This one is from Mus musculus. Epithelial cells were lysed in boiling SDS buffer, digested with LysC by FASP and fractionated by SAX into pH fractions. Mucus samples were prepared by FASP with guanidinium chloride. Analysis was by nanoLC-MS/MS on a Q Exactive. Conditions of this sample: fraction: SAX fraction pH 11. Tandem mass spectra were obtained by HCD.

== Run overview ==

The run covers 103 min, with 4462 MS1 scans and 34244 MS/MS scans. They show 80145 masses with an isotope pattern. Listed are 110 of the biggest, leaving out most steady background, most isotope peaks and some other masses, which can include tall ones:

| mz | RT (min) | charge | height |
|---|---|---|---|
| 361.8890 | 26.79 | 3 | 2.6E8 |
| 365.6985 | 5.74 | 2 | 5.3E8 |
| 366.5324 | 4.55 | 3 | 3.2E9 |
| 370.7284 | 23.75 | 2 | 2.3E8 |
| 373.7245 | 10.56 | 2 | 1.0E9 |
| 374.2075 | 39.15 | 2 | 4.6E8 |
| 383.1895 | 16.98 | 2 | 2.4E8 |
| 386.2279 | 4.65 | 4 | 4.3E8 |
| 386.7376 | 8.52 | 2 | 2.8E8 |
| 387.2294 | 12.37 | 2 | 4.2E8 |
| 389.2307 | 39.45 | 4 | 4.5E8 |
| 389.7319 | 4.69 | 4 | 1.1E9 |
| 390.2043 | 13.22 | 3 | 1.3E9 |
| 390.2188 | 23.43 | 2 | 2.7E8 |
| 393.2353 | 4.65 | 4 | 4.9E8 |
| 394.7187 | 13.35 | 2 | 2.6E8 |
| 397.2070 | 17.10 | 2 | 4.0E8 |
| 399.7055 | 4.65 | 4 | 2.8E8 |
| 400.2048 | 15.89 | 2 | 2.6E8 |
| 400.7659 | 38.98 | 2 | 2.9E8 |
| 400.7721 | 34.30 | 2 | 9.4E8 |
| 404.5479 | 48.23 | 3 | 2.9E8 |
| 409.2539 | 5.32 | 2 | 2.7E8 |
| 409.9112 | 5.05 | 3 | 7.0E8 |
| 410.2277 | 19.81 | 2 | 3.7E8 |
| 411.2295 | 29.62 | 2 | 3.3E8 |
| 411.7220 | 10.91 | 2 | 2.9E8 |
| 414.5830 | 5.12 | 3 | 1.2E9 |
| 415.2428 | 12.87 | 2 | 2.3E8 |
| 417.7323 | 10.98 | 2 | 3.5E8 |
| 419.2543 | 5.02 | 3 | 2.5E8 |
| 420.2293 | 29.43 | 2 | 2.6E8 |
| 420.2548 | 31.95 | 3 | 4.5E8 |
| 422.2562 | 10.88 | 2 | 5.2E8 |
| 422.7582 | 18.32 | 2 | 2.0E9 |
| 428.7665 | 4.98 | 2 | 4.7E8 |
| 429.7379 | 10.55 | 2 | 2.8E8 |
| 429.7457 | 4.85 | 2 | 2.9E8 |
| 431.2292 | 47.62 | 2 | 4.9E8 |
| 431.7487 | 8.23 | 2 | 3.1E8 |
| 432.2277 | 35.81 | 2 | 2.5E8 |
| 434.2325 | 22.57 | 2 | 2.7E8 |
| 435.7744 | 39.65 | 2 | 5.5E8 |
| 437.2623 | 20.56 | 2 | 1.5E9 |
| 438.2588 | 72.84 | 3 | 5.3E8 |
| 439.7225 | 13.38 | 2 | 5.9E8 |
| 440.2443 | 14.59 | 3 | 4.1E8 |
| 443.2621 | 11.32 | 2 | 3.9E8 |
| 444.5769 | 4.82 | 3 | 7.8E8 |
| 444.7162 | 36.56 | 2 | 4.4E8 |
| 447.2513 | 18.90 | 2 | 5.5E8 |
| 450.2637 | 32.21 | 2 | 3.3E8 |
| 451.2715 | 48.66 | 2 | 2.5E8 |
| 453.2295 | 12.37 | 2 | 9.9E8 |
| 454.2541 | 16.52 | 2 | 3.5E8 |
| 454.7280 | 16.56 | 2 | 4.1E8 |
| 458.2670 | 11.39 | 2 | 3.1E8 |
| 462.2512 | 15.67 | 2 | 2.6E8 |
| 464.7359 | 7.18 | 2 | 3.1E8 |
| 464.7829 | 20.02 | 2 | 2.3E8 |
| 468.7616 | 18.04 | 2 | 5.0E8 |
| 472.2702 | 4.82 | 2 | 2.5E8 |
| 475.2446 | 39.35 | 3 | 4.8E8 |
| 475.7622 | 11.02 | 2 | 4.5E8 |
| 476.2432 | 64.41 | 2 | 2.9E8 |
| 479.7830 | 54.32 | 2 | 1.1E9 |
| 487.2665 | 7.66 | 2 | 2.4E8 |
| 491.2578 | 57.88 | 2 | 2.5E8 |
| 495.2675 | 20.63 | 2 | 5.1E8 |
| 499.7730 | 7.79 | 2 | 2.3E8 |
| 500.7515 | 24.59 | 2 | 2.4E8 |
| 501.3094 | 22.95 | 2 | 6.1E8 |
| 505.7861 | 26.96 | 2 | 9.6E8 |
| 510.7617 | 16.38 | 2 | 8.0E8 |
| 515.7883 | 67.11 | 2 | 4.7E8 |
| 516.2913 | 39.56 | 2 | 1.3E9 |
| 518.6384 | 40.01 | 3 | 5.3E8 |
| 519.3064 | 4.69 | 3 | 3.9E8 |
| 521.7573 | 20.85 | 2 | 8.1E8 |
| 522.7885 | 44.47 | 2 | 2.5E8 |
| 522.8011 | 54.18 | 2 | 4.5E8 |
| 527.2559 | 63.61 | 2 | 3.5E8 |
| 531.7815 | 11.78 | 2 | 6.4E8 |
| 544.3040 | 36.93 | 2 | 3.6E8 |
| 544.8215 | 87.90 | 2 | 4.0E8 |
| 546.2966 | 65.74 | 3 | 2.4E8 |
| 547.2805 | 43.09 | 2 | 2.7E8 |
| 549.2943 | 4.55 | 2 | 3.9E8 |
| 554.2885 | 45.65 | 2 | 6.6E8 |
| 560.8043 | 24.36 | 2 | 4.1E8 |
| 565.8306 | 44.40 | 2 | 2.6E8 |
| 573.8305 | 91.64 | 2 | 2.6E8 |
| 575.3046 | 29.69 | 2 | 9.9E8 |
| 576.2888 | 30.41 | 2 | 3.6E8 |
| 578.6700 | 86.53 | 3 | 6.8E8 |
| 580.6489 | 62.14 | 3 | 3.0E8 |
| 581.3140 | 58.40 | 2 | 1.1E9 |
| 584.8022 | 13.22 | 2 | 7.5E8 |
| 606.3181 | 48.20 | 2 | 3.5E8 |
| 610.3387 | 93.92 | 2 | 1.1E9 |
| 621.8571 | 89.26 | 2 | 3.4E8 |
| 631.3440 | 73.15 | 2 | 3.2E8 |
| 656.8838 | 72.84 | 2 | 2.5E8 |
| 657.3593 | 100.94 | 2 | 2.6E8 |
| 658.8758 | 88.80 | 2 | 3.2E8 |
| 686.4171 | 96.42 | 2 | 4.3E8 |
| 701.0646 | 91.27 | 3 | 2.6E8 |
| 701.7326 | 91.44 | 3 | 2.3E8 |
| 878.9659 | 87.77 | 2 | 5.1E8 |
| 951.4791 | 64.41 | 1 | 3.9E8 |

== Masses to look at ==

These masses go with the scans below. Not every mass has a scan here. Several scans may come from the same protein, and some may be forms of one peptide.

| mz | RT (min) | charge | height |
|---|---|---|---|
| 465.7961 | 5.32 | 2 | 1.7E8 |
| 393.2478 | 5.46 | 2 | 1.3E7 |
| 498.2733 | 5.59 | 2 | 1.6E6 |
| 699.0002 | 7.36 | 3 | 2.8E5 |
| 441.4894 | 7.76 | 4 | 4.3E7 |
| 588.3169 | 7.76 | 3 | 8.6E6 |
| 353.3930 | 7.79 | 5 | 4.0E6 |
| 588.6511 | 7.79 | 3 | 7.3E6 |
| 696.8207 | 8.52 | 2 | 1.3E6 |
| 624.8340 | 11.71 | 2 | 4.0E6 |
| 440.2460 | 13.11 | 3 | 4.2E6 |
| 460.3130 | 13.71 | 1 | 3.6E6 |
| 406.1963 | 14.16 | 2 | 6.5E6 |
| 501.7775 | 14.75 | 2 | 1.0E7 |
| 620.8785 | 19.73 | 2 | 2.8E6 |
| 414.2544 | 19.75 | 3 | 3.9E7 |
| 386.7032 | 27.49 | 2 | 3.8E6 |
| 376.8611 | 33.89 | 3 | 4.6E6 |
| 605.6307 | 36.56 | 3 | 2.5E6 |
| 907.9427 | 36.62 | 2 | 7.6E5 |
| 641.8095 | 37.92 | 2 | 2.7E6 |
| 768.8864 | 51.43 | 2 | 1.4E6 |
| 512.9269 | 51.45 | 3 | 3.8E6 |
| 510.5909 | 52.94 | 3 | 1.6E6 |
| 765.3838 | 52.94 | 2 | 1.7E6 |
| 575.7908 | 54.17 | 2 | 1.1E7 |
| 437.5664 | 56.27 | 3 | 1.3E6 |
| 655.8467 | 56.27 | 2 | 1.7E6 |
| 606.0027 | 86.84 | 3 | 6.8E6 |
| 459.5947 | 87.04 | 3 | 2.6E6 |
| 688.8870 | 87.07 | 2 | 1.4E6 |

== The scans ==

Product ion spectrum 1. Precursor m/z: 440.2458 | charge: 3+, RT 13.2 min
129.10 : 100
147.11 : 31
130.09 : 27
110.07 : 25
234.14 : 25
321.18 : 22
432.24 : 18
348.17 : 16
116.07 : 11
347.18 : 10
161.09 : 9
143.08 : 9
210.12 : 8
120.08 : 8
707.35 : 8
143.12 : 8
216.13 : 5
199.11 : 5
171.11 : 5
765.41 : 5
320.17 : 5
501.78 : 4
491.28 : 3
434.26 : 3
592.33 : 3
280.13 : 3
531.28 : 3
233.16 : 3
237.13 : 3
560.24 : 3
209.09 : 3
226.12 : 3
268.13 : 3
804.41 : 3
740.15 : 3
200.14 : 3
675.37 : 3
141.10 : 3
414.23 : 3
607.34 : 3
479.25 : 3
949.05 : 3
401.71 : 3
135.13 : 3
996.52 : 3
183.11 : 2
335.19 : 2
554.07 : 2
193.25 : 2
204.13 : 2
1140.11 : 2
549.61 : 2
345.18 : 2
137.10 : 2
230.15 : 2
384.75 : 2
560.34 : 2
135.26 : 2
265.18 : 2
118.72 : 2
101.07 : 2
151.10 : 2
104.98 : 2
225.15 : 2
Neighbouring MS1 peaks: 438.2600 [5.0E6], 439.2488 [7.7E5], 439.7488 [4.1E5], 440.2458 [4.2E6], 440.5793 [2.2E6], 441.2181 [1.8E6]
Candidates, best first:
  STKVDLDKPTSK | 99%
Protein: Trans-Golgi network integral membrane protein 1 (Tgoln1, Q62313) (or a close relative)
What each peak is:
  129.10 y1-18
  130.09 y1-17
  147.11 y1
  161.09 a2
  216.13 y2-18
  234.14 y2
  335.19 y3
  414.23 y4-18
  432.24 y4
  501.78 y9^2
  531.28 b5
  560.34 y5
  607.34 y11-18^2
  675.37 y6

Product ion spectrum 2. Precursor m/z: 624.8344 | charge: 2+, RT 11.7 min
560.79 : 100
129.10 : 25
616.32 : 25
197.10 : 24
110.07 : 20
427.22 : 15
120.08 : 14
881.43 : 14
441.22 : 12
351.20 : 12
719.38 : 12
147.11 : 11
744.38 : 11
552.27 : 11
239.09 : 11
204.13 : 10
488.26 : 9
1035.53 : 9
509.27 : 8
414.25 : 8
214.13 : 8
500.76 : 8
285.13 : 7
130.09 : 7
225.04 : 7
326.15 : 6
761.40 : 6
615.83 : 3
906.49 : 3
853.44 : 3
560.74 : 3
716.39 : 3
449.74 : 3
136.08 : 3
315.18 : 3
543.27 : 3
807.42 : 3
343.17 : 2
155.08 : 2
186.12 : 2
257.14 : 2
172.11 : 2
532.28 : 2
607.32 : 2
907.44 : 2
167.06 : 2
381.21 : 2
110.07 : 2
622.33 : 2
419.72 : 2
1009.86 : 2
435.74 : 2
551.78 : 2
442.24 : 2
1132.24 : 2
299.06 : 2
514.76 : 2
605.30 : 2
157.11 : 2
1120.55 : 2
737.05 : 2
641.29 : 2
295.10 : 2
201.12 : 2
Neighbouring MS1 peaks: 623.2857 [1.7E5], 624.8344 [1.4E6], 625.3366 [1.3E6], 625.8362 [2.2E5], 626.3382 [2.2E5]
Candidates, best first:
  GREVYRHFGK | 99%
Protein: Large ribosomal subunit protein eL18 (Rpl18, P35980)
What each peak is:
  110.07 immonium H
  120.08 immonium F
  129.10 y1-18
  130.09 y1-17
  136.08 immonium Y
  147.11 y1
  186.12 y2-18
  197.10 b2-17
  204.13 y2
  214.13 b2
  257.14 internal HF-28
  285.13 internal HF
  315.18 a3
  326.15 b3-17
  343.17 b3
  351.20 y3
  381.21 b6^2
  414.25 a4
  441.22 b7-17^2
  442.24 b4
  449.74 b7^2
  488.26 y4
  509.27 y8-18^2
  514.76 b8-17^2
  543.27 b9-17^2
  551.78 b9^2
  605.30 b5
  615.83 prec-18^2
  616.32 prec-17^2
  744.38 b6-17
  761.40 b6
  807.42 y6
  881.43 b7-17
  906.49 y7
  1035.53 y8

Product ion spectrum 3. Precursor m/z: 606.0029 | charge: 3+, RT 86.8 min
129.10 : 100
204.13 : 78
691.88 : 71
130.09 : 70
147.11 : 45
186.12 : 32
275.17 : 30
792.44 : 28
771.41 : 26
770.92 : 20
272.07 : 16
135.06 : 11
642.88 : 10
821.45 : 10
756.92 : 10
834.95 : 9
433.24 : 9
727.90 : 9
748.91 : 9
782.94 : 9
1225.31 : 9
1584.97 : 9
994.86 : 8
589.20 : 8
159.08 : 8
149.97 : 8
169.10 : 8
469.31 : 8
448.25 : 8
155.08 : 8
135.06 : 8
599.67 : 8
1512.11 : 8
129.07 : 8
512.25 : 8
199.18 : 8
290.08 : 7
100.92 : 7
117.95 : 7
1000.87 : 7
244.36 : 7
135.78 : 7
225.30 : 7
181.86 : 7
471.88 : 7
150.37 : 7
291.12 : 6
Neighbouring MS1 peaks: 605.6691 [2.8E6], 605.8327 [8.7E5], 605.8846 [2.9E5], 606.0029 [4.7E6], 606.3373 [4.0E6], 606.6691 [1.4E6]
Candidates, best first:
  EC(cam)VRVLRILQDASAGK via the M+1 peak | 90%
Protein: Platelet-activating factor acetylhydrolase 2, cytoplasmic (Pafah2, Q8VDG7)
What each peak is:
  129.07 internal AG
  129.10 y1-18
  130.09 y1-17
  147.11 y1
  159.08 internal AS
  186.12 y2-18
  204.13 y2
  272.07 b2-18
  275.17 y3
  290.08 b2
  433.24 y5
  448.25 b7-18^2
  599.67 prec-18^3
  691.88 b11^2
  770.92 b13^2
  834.95 b15^2

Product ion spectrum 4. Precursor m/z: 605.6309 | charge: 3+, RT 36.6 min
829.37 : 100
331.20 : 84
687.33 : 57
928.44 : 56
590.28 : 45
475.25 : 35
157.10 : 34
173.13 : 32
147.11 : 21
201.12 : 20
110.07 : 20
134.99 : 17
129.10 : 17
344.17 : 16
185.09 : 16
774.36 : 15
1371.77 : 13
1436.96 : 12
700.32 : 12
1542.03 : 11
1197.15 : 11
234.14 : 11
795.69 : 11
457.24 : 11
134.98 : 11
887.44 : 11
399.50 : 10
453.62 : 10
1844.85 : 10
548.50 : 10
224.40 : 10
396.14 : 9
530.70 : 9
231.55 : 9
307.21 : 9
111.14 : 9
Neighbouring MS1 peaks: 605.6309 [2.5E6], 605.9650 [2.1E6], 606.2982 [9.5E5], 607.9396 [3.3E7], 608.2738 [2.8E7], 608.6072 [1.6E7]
Candidates, best first:
  SPERTEEVLSPDGSPSK | 99%
Protein: Gamma-adducin (Add3, Q9QYB5)
What each peak is:
  129.10 y1-18
  147.11 y1
  157.10 a2
  173.13 internal LS-28
  185.09 b2
  201.12 internal LS
  234.14 y2
  331.20 y3
  344.17 y7^2
  457.24 y5-18
  475.25 y5
  590.28 y6
  687.33 y7
  700.32 b6
  774.36 y8
  829.37 b7
  887.44 y9
  928.44 b8

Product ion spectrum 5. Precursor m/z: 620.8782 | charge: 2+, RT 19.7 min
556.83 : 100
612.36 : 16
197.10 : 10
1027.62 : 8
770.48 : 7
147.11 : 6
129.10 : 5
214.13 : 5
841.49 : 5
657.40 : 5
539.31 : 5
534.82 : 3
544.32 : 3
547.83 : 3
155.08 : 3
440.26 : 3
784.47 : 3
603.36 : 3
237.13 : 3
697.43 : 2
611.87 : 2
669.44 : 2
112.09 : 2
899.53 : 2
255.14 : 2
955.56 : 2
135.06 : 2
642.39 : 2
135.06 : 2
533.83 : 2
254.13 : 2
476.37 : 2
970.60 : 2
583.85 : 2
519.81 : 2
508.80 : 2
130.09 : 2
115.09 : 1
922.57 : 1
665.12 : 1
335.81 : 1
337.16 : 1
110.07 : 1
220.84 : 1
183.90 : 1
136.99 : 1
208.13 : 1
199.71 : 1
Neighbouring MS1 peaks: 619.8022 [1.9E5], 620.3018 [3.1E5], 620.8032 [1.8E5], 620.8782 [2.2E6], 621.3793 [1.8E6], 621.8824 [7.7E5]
Candidates, best first:
  GRGTVLLSGPRK | 99%
Protein: Large ribosomal subunit protein eL18 (Rpl18, P35980)
What each peak is:
  112.09 immonium R-17
  129.10 y1-18
  130.09 y1-17
  147.11 y1
  197.10 b2-17
  214.13 b2
  254.13 b3-17
  440.26 y4-17
  539.31 b11-17^2
  544.32 y5
  547.83 b11^2
  583.85 y11-17^2
  611.87 prec-18^2
  612.36 prec-17^2
  657.40 y6
  669.44 a7
  697.43 b7
  770.48 y7
  784.47 b8
  841.49 b9
  970.60 y9
  1027.62 y10

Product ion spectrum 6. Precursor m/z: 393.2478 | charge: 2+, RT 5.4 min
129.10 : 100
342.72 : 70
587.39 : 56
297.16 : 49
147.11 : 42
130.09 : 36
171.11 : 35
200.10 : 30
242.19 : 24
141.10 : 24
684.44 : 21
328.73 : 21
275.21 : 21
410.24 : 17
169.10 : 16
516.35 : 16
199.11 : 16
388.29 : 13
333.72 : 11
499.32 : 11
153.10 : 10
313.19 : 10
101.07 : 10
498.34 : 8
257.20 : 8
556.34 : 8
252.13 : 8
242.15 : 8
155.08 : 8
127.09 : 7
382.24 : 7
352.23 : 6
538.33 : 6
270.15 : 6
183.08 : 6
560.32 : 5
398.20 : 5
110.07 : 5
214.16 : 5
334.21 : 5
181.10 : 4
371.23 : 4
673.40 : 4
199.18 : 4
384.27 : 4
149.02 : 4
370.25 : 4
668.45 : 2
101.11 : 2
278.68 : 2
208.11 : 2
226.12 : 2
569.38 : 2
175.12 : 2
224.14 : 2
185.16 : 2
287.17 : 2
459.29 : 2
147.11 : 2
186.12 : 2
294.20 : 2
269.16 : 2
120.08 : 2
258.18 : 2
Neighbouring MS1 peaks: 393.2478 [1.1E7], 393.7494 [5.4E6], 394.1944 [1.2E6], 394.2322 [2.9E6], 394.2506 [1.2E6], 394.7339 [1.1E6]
Candidates, best first:
  TPAQLKK | 99%
Protein: Valine--tRNA ligase (Vars1, Q9Z1Q9)
What each peak is:
  101.07 immonium Q
  101.11 immonium K
  129.10 y1-18
  130.09 y1-17
  141.10 internal PA-28
  147.11 y1
  169.10 internal PA
  171.11 a2
  181.10 b2-18
  199.11 b2
  200.10 internal AQ
  242.15 a3
  242.19 internal LK
  252.13 b3-18
  257.20 y2-18
  258.18 y2-17
  270.15 b3
  275.21 y2
  294.20 y5^2
  297.16 internal PAQ
  313.19 internal AQL
  334.21 y6-17^2
  342.72 y6^2
  370.25 internal QLK
  388.29 y3
  398.20 b4
  410.24 internal PAQL
  498.34 y4-18
  499.32 y4-17
  516.35 y4
  538.33 internal PAQLK
  587.39 y5
  684.44 y6

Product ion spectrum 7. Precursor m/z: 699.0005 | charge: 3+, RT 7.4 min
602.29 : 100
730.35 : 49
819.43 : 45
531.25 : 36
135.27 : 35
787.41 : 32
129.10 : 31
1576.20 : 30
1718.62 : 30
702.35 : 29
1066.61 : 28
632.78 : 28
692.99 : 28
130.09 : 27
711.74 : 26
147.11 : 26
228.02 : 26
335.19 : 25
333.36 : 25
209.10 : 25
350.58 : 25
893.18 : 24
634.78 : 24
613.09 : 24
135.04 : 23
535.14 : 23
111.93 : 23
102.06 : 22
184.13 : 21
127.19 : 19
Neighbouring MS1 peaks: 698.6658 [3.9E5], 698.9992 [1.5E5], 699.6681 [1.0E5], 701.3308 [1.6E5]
Candidates, best first:
  TDRSAAQQENSSPSRGSSTK via the M+1 peak | 90%
Protein: CDKN2A-interacting protein (Cdkn2aip, Q8BI72)
What each peak is:
  102.06 immonium E
  129.10 y1-18
  130.09 y1-17
  147.11 y1
  335.19 y3
  531.25 b5
  602.29 b6
  692.99 prec-17^3
  702.35 a7
  730.35 b7
  819.43 y8

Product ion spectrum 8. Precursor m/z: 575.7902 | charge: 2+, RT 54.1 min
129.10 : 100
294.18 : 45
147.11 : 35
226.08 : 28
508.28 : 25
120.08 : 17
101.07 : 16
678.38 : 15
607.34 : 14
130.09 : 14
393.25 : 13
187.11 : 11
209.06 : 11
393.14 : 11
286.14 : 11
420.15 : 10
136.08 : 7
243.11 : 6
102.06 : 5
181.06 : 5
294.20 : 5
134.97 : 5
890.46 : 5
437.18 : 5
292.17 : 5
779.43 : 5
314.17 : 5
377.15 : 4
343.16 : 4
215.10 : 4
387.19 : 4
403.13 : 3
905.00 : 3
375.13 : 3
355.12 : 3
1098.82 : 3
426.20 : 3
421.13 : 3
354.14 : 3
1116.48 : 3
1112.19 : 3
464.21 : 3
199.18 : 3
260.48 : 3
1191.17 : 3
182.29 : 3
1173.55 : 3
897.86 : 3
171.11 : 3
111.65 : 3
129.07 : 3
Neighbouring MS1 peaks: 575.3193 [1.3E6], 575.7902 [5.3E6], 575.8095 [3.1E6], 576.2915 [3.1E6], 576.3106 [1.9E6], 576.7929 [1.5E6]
Candidates, best first:
  ENQTAVDVFK | 99%
Protein: GTP-binding protein Rheb (Rheb, Q921J2)
What each peak is:
  101.07 immonium Q
  102.06 a1
  120.08 immonium F
  129.10 y1-18
  130.09 y1-17
  147.11 y1
  171.11 internal AV
  187.11 internal VD-28
  215.10 internal VD
  226.08 b2-18
  243.11 internal NQ
  286.14 internal AVD
  294.18 y2
  314.17 internal VDV
  354.14 b3-18
  355.12 b3-17
  387.19 internal TAVD
  393.25 y3
  508.28 y4
  607.34 y5
  678.38 y6
  779.43 y7
  890.46 y8-17

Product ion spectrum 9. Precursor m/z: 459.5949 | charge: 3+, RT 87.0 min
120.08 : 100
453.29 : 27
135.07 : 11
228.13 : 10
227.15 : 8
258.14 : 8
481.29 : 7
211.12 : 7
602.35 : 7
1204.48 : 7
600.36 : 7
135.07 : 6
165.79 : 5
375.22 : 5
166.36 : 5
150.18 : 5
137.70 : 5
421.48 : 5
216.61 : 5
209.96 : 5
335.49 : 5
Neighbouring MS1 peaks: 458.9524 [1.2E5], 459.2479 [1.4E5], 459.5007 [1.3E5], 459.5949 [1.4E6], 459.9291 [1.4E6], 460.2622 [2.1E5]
Candidates, best first:
  ARGPVFFINVEK | 90%
Protein: Platelet-activating factor acetylhydrolase 2, cytoplasmic (Pafah2, Q8VDG7)
What each peak is:
  120.08 immonium F
  211.12 b2-17
  228.13 internal IN
  258.14 y2-18
  375.22 y3
  453.29 a5
  481.29 b5
  602.35 y5

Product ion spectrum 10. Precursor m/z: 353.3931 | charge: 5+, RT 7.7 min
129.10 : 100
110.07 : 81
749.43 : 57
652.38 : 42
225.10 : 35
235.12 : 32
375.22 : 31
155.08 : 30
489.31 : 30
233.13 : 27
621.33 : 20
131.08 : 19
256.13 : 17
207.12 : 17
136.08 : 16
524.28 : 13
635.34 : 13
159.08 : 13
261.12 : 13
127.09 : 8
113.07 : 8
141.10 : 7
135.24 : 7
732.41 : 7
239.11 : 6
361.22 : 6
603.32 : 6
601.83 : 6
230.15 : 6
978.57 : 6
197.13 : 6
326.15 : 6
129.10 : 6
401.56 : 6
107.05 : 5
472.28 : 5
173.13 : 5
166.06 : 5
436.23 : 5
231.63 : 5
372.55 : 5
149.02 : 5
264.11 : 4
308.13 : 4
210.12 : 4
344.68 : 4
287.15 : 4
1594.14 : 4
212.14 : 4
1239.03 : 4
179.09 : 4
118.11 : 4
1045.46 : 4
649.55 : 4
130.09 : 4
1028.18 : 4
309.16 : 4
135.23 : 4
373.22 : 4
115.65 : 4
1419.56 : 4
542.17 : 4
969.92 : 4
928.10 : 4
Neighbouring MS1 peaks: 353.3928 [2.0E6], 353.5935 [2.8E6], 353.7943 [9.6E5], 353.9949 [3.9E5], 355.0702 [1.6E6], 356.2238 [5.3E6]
Candidates, best first:
  APGTPHSHTKPYVRSK | 90%
Protein: Large ribosomal subunit protein eL18 (Rpl18, P35980)
What each peak is:
  110.07 immonium H
  129.10 y1-18
  130.09 y1-17
  136.08 immonium Y
  141.10 a2
  256.13 internal PGT
  308.13 internal SHT-18
  309.16 b4-18
  326.15 internal SHT
  372.55 y9^3
  373.22 y3-17
  375.22 y6^2
  401.56 y10^3
  472.28 y4-17
  489.31 y4
  601.83 y10^2
  603.32 internal PYVRS
  635.34 y5-17
  652.38 y5
  732.41 y6-17
  749.43 y6
  978.57 y8

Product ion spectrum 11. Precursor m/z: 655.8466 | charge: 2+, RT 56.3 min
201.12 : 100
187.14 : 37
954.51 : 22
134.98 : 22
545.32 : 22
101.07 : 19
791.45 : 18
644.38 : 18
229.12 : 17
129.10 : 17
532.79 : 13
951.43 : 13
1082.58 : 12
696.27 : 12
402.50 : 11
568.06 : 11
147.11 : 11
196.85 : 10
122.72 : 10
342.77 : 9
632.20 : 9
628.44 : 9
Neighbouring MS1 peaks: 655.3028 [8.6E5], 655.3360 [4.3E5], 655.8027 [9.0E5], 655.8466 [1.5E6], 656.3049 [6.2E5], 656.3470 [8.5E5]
Candidates, best first:
  DIQYFVNQRK | 99%
Protein: Proline-serine-threonine phosphatase-interacting protein 2 (Pstpip2, Q99M15)
What each peak is:
  101.07 immonium Q
  129.10 y1-18
  147.11 y1
  201.12 a2
  229.12 b2
  545.32 y4
  644.38 y5
  791.45 y6
  954.51 y7
  1082.58 y8

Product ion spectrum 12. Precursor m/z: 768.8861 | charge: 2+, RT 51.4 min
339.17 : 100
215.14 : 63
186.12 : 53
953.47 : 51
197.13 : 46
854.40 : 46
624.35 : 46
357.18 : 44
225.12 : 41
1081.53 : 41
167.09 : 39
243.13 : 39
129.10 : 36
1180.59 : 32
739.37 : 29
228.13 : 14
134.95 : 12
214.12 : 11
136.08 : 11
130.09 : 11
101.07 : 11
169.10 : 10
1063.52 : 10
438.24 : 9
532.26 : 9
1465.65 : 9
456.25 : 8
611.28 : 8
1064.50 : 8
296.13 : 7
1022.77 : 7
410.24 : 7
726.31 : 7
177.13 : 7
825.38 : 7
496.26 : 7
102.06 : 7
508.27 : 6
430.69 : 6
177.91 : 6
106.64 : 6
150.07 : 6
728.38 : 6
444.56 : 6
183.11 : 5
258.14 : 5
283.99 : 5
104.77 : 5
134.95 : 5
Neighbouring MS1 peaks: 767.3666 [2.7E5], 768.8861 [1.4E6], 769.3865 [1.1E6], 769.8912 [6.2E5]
Candidates, best first:
  ELNVQVDDSYARK | 99%
Protein: 1-phosphatidylinositol 4,5-bisphosphate phosphodiesterase delta-1 (Plcd1, Q8R3B1)
What each peak is:
  101.07 immonium Q
  102.06 a1
  129.10 y1-18
  130.09 y1-17
  136.08 immonium Y
  186.12 internal NV-28
  214.12 internal NV
  215.14 a2
  225.12 b2-18
  228.13 internal LN
  243.13 b2
  339.17 b3-18
  357.18 b3
  438.24 b4-18
  456.25 b4
  532.26 y9-18^2
  624.35 y5
  739.37 y6
  854.40 y7
  953.47 y8
  1063.52 y9-18
  1064.50 y9-17
  1081.53 y9
  1180.59 y10

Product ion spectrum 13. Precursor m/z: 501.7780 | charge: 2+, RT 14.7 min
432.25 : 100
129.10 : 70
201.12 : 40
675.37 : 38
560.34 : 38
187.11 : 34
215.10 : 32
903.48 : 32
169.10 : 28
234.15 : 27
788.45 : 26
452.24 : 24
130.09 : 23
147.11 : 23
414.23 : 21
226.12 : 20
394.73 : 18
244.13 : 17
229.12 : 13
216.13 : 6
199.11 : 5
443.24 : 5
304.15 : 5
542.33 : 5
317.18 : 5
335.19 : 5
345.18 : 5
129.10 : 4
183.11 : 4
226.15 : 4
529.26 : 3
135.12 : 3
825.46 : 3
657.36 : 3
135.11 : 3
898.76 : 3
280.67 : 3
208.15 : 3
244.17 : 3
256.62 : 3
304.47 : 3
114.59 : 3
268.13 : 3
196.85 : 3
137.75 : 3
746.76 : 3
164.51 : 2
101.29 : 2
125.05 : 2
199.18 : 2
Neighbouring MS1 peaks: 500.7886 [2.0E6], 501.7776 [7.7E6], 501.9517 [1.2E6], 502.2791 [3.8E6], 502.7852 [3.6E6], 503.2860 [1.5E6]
Compared with scan 1, this peptide measures about 316.17 Da lighter. Shared peaks include scan 1's y1, y2, y3, y4, y5 and y6. Moved by the same mass: scan 1's b5 to 215.10 (b2 here).
Candidates, best first:
  VDLDKPTSK | 99%
Protein: Trans-Golgi network integral membrane protein 1 (Tgoln1, Q62313) (or a close relative)
What each peak is:
  129.10 y1-18
  130.09 y1-17
  147.11 y1
  187.11 a2
  199.11 internal PT
  201.12 internal DL-28
  215.10 b2
  216.13 y2-18
  226.15 internal KP
  229.12 internal DL
  234.15 y2
  244.13 internal DK
  280.67 y5^2
  317.18 y3-18
  335.19 y3
  394.73 y7^2
  414.23 y4-18
  432.25 y4
  443.24 y8-18^2
  452.24 y8^2
  542.33 y5-18
  560.34 y5
  657.36 y6-18
  675.37 y6
  788.45 y7
  903.48 y8

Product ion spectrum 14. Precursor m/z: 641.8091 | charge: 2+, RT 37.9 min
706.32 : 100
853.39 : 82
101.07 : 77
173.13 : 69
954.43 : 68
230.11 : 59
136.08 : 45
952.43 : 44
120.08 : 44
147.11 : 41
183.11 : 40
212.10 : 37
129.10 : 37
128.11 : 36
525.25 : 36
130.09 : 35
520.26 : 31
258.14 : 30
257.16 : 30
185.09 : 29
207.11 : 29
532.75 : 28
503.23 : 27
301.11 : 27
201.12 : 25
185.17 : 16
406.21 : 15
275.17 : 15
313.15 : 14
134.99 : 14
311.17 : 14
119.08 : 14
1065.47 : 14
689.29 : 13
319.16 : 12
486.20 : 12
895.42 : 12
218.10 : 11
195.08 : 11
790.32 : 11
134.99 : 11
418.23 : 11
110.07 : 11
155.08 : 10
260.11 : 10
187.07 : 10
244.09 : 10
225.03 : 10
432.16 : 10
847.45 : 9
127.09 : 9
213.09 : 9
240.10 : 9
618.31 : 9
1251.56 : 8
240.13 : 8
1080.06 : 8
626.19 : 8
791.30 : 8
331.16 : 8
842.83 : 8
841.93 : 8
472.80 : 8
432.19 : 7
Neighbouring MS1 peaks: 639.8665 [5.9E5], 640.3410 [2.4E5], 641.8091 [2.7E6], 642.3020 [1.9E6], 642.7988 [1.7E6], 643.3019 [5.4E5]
Candidates, best first:
  VTQTFGENMQK | 99%
Protein: Apolipoprotein A-IV (Apoa4, P06728)
What each peak is:
  101.07 immonium Q
  120.08 immonium F
  129.10 y1-18
  130.09 y1-17
  147.11 y1
  173.13 a2
  183.11 b2-18
  187.07 internal GE
  201.12 b2
  212.10 internal TQ-18
  230.11 internal TQ
  244.09 internal EN
  257.16 y2-18
  258.14 y2-17
  260.11 internal MQ
  275.17 y2
  301.11 internal GEN
  311.17 b3-18
  313.15 internal TQT-18
  331.16 internal TQT
  406.21 y3
  432.16 internal GENM
  503.23 y4-17
  520.26 y4
  532.75 y9-18^2
  689.29 y6-17
  706.32 y6
  853.39 y7
  954.43 y8
  1065.47 y9-17
Likely interfering peptide: YAPGYNAEVGDK, charge 2, m/z 642.30; its peaks: y3 319.16, y4 418.23, y6 618.31, y8 895.42, y9 952.43

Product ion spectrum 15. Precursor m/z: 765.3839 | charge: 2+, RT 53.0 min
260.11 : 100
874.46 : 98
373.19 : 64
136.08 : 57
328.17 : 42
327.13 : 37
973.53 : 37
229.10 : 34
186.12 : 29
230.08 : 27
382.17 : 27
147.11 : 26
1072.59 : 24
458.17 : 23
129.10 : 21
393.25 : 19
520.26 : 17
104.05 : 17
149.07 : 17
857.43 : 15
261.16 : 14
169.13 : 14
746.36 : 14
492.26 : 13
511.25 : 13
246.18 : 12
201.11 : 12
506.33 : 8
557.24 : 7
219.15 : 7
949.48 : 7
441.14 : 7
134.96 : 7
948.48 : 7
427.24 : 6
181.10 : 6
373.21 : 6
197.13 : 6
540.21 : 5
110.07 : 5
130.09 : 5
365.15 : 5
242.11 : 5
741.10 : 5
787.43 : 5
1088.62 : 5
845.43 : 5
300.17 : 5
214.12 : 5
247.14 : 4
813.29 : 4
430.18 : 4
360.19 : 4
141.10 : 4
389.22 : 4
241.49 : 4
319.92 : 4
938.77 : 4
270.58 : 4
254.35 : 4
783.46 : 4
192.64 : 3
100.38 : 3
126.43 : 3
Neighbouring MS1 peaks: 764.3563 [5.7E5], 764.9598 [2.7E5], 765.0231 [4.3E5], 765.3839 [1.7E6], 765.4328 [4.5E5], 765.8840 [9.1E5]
Candidates, best first:
  DNPMVVPLC(cam)NRSK | 99%
Protein: Valine--tRNA ligase (Vars1, Q9Z1Q9)
What each peak is:
  104.05 immonium M
  129.10 y1-18
  130.09 y1-17
  147.11 y1
  230.08 b2
  327.13 b3
  328.17 internal PMV
  427.24 internal PMVV
  430.18 a4
  441.14 b4-17
  458.17 b4
  540.21 b5-17
  557.24 b5
  857.43 y7-17
  874.46 y7
  973.53 y8
  1072.59 y9

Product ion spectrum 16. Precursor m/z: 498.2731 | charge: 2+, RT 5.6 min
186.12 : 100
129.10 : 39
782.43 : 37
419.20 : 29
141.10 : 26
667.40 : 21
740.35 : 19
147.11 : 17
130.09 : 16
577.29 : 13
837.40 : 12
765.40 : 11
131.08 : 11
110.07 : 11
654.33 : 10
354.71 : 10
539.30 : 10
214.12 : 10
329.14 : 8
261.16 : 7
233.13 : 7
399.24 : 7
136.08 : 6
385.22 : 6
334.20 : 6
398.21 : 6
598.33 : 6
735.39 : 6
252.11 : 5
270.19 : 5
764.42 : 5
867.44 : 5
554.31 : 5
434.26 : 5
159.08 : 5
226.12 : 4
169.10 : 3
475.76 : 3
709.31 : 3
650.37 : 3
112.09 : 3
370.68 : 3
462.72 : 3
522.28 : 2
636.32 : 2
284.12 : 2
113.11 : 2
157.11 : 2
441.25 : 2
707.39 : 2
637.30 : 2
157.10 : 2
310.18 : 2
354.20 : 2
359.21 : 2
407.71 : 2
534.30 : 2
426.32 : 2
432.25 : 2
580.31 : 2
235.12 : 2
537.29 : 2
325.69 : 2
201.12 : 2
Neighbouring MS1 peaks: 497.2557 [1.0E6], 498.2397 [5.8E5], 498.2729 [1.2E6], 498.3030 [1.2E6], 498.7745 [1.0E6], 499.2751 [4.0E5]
Candidates, best first:
  (cam)-GVDIRHNK | 85%
Protein: Large ribosomal subunit protein eL18 (Rpl18, P35980)
What each peak is:
  110.07 immonium H
  112.09 immonium R-17
  129.10 y1-18
  130.09 y1-17
  147.11 y1
  186.12 a2
  214.12 b2
  252.11 internal HN
  261.16 y2
  270.19 internal IR
  325.69 y5-17^2
  329.14 b3
  334.20 y5^2
  385.22 internal DIR
  398.21 y3
  432.25 y7-18^2
  441.25 y7^2
  522.28 internal DIRH
  537.29 y4-17
  554.31 y4
  598.33 b5
  650.37 y5-17
  667.40 y5
  707.39 a6
  735.39 b6
  764.42 y6-18
  765.40 y6-17
  782.43 y6

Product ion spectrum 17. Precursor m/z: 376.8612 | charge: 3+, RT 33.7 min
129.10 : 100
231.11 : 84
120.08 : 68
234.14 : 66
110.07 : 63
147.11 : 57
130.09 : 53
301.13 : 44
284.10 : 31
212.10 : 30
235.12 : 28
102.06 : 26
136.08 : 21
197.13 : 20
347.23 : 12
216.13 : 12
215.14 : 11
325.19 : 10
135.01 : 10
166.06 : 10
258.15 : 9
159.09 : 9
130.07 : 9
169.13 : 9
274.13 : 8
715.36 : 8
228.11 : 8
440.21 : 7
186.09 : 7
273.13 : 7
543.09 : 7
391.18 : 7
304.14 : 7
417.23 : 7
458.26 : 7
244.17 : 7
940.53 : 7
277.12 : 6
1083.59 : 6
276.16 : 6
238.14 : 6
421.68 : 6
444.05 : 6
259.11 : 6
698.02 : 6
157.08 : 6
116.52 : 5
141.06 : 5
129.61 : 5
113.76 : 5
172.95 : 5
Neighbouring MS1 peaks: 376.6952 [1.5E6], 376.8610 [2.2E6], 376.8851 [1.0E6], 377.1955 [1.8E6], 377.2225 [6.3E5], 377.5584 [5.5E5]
Candidates, best first: unidentified

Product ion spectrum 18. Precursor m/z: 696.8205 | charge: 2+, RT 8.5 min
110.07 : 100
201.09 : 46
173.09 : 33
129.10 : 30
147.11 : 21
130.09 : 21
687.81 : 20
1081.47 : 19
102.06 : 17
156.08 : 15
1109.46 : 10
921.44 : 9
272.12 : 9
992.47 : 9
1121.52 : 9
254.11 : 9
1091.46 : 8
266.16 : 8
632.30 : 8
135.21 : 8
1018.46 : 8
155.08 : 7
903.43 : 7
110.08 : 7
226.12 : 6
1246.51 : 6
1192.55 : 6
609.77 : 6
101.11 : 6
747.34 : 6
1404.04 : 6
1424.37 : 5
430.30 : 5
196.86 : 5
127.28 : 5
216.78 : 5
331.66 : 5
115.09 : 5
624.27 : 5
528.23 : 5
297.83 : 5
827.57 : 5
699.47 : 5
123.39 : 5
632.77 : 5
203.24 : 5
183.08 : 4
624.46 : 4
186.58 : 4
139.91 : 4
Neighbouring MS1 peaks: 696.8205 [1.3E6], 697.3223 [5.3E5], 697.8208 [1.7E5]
Candidates, best first:
  EAAEAYRASC(cam)HK | 99%
Protein: N-alpha-acetyltransferase 15, NatA auxiliary subunit (Naa15, Q80UM3)
What each peak is:
  101.11 immonium K
  102.06 a1
  110.07 immonium H
  129.10 y1-18
  130.09 y1-17
  147.11 y1
  173.09 a2
  183.08 b2-18
  201.09 b2
  254.11 b3-18
  266.16 y2-18
  272.12 b3
  632.30 y11^2
  687.81 prec-18^2
  903.43 y7-18
  921.44 y7
  992.47 y8
  1081.47 a10
  1091.46 b10-18
  1109.46 b10
  1121.52 y9
  1192.55 y10

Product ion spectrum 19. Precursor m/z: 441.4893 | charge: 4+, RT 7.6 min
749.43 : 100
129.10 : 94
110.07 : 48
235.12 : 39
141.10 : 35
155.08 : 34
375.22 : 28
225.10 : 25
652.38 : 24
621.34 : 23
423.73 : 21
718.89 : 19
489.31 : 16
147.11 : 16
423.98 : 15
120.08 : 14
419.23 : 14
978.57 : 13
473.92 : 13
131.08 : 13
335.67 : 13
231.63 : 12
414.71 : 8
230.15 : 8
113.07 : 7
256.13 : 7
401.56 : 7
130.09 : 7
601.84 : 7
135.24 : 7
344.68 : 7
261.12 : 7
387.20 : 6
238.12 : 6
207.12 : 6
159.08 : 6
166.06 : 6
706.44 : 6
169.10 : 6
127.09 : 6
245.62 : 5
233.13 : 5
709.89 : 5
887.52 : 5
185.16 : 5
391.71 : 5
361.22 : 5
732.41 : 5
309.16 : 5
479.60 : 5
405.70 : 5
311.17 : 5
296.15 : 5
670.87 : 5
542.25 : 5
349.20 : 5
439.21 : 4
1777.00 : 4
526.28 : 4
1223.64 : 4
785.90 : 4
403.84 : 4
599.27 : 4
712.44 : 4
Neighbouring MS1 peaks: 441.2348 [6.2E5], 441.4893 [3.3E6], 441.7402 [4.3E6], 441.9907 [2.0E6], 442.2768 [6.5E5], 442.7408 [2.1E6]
The same neutral mass as scan 10, at another charge and at about the same time. Recurring here: that scan's y4, y5, y6, y6^2, y8, y10^2 and y10^3.
Candidates, best first:
  APGTPHSHTKPYVRSK | 99%
Protein: Large ribosomal subunit protein eL18 (Rpl18, P35980)
What each peak is:
  110.07 immonium H
  127.09 internal PG-28
  129.10 y1-18
  130.09 y1-17
  131.08 internal GT-28
  141.10 a2
  147.11 y1
  155.08 internal PG
  159.08 internal GT
  169.10 b2
  207.12 internal PH-28
  225.10 internal HS
  230.15 internal TK
  233.13 internal PY-28
  235.12 internal PH
  238.12 internal PGT-18
  256.13 internal PGT
  261.12 internal PY
  309.16 b4-18
  375.22 y6^2
  401.56 y10^3
  423.73 y15^4
  423.98 y15^4 M+1
  479.60 y12^3
  489.31 y4
  601.84 y10^2
  652.38 y5
  709.89 y12-18^2
  718.89 y12^2
  732.41 y6-17
  749.43 y6
  978.57 y8

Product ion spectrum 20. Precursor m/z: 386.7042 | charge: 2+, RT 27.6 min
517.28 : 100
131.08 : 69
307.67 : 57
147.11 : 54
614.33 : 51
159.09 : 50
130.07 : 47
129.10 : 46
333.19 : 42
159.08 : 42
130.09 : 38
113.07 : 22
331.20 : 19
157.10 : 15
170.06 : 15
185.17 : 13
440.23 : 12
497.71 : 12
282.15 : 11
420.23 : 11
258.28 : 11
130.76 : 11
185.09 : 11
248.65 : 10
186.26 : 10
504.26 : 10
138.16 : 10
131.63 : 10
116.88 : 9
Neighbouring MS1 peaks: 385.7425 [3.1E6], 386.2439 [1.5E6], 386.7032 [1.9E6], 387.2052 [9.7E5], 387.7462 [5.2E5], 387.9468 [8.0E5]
Candidates, best first:
  ASPPSWK | 99%
Protein: Neurotensin/neuromedin N (Nts, Q9D3P9)
What each peak is:
  129.10 y1-18
  130.09 y1-17
  131.08 a2
  147.11 y1
  157.10 internal SP-28
  159.08 b2
  159.09 immonium W
  185.09 internal SP
  282.15 internal SPP
  307.67 y5^2
  333.19 y2
  420.23 y3
  517.28 y4
  614.33 y5

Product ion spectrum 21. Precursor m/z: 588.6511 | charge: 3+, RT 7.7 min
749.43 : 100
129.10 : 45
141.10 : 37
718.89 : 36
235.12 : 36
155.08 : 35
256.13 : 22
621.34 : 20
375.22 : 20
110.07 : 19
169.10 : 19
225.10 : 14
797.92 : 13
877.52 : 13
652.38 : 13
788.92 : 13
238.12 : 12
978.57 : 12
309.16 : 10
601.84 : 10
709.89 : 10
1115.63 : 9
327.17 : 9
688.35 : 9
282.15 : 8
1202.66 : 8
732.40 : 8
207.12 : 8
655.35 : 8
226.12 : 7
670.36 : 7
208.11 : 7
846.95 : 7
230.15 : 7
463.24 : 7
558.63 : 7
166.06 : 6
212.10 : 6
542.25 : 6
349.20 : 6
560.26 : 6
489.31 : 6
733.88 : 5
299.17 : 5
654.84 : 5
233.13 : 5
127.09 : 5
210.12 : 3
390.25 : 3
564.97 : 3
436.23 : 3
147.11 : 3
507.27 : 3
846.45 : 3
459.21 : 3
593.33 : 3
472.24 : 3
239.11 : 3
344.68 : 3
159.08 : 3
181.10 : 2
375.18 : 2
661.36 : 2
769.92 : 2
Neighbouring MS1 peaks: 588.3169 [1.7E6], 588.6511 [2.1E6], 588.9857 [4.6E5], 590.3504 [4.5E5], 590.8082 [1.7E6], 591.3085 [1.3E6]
Candidates, best first:
  APGTPHSHTKPYVRSK via the M+1 peak | 99%
Protein: Large ribosomal subunit protein eL18 (Rpl18, P35980)
What each peak is:
  110.07 immonium H
  127.09 internal PG-28
  129.10 y1-18
  141.10 a2
  147.11 y1
  155.08 internal PG
  159.08 internal GT
  169.10 b2
  207.12 internal PH-28
  208.11 b3-18
  225.10 internal HS
  226.12 b3
  230.15 internal TK
  235.12 internal PH
  238.12 internal PGT-18
  239.11 internal HT
  256.13 internal PGT
  299.17 a4
  309.16 b4-18
  327.17 b4
  375.22 y6^2
  390.25 y3
  459.21 internal PHSH
  489.31 y4
  560.26 internal PHSHT
  601.84 y10^2
  652.38 y5
  661.36 y11-18^2
  688.35 internal PHSHTK
  709.89 y12-18^2
  718.89 y12^2
  732.40 y6-17
  749.43 y6
  788.92 y14-18^2
  797.92 y14^2
  846.45 y15^2
  846.95 y15^2 M+1
  877.52 y7
  978.57 y8
  1115.63 y9
  1202.66 y10

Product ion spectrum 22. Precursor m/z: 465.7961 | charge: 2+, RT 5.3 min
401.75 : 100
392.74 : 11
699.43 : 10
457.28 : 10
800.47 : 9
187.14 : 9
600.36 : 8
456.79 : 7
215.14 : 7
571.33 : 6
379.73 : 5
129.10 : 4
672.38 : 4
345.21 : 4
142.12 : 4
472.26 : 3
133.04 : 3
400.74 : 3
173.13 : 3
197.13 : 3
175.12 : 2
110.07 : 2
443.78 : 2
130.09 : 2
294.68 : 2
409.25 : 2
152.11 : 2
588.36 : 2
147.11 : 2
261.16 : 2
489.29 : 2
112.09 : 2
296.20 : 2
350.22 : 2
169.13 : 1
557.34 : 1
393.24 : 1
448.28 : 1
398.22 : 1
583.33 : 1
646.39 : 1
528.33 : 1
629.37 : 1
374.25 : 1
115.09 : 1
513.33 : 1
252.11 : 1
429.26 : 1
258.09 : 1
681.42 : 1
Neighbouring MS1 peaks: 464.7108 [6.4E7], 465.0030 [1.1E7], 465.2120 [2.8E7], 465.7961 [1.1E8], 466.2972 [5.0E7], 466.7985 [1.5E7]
Candidates, best first:
  LTVSRARK | 99%
Protein: ATP synthase F(1) complex catalytic subunit beta, mitochondrial (Atp5f1b, P56480)
What each peak is:
  112.09 immonium R-17
  129.10 y1-18
  130.09 y1-17
  147.11 y1
  187.14 a2
  197.13 b2-18
  215.14 b2
  296.20 b3-18
  350.22 y6-17^2
  374.25 y3
  392.74 b7^2
  400.74 y7-17^2
  409.25 y7^2
  456.79 prec-18^2
  457.28 prec-17^2
  513.33 y4-17
  557.34 b5
  600.36 y5-17
  699.43 y6-17
  800.47 y7-17

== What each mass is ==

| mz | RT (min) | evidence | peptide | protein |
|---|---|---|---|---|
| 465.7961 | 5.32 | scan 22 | LTVSRARK | Atp5f1b |
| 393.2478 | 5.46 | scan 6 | TPAQLKK | Vars1 |
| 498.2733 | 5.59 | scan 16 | (cam)-GVDIRHNK | Rpl18 |
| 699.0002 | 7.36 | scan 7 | TDRSAAQQENSSPSRGSSTK via the M+1 peak | Cdkn2aip |
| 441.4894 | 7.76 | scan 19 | APGTPHSHTKPYVRSK | Rpl18 |
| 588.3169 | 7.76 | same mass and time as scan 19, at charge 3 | APGTPHSHTKPYVRSK | Rpl18 |
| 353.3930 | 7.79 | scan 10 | APGTPHSHTKPYVRSK | Rpl18 |
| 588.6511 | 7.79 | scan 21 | APGTPHSHTKPYVRSK via the M+1 peak | Rpl18 |
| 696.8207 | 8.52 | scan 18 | EAAEAYRASC(cam)HK | Naa15 |
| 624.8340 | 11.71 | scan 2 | GREVYRHFGK | Rpl18 |
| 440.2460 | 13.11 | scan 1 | STKVDLDKPTSK | Tgoln1 (or a close relative) |
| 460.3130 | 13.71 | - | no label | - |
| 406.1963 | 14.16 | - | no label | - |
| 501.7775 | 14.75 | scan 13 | VDLDKPTSK | Tgoln1 (or a close relative) |
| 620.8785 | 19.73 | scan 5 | GRGTVLLSGPRK | Rpl18 |
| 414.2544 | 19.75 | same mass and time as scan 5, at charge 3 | GRGTVLLSGPRK | Rpl18 |
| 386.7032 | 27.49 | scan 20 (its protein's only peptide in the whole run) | ASPPSWK | Nts (rests on one peptide) |
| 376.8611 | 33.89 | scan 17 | no label | - |
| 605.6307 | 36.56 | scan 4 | SPERTEEVLSPDGSPSK | Add3 |
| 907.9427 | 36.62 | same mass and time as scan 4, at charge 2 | SPERTEEVLSPDGSPSK | Add3 |
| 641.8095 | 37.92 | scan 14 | VTQTFGENMQK | Apoa4 |
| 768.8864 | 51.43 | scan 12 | ELNVQVDDSYARK | Plcd1 |
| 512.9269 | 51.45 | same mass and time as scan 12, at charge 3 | ELNVQVDDSYARK | Plcd1 |
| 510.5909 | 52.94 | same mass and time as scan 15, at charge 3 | DNPMVVPLC(cam)NRSK | Vars1 |
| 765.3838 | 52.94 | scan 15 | DNPMVVPLC(cam)NRSK | Vars1 |
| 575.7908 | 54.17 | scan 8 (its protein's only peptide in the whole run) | ENQTAVDVFK | Rheb (rests on one peptide) |
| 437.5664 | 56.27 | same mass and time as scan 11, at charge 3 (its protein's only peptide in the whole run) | DIQYFVNQRK | Pstpip2 (rests on one peptide) |
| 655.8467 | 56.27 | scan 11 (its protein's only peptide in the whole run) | DIQYFVNQRK | Pstpip2 (rests on one peptide) |
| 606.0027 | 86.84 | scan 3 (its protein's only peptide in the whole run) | EC(cam)VRVLRILQDASAGK via the M+1 peak | Pafah2 (rests on one peptide) |
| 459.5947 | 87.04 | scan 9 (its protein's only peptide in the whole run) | ARGPVFFINVEK | Pafah2 (rests on one peptide) |
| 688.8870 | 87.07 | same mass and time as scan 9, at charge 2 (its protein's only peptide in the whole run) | ARGPVFFINVEK | Pafah2 (rests on one peptide) |

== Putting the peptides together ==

- Scans 1 and 13: 2 peptides of Trans-Golgi network integral membrane protein 1 (Tgoln1, Q62313). These scans cover residues 169-180 of its 353 residues. Each could also come from a close relative.
- Scans 2, 5, 10, 16, 19 and 21: 4 peptides of Large ribosomal subunit protein eL18 (Rpl18, P35980). These scans cover residues 2-9 and 133-170 of its 188 residues.
- Scans 3 and 9: 2 peptides of Platelet-activating factor acetylhydrolase 2, cytoplasmic (Pafah2, Q8VDG7). These scans cover residues 189-204 and 271-282 of its 390 residues.
- Scans 6 and 15: 2 peptides of Valine--tRNA ligase (Vars1, Q9Z1Q9). These scans cover residues 230-236 and 654-666 of its 1263 residues.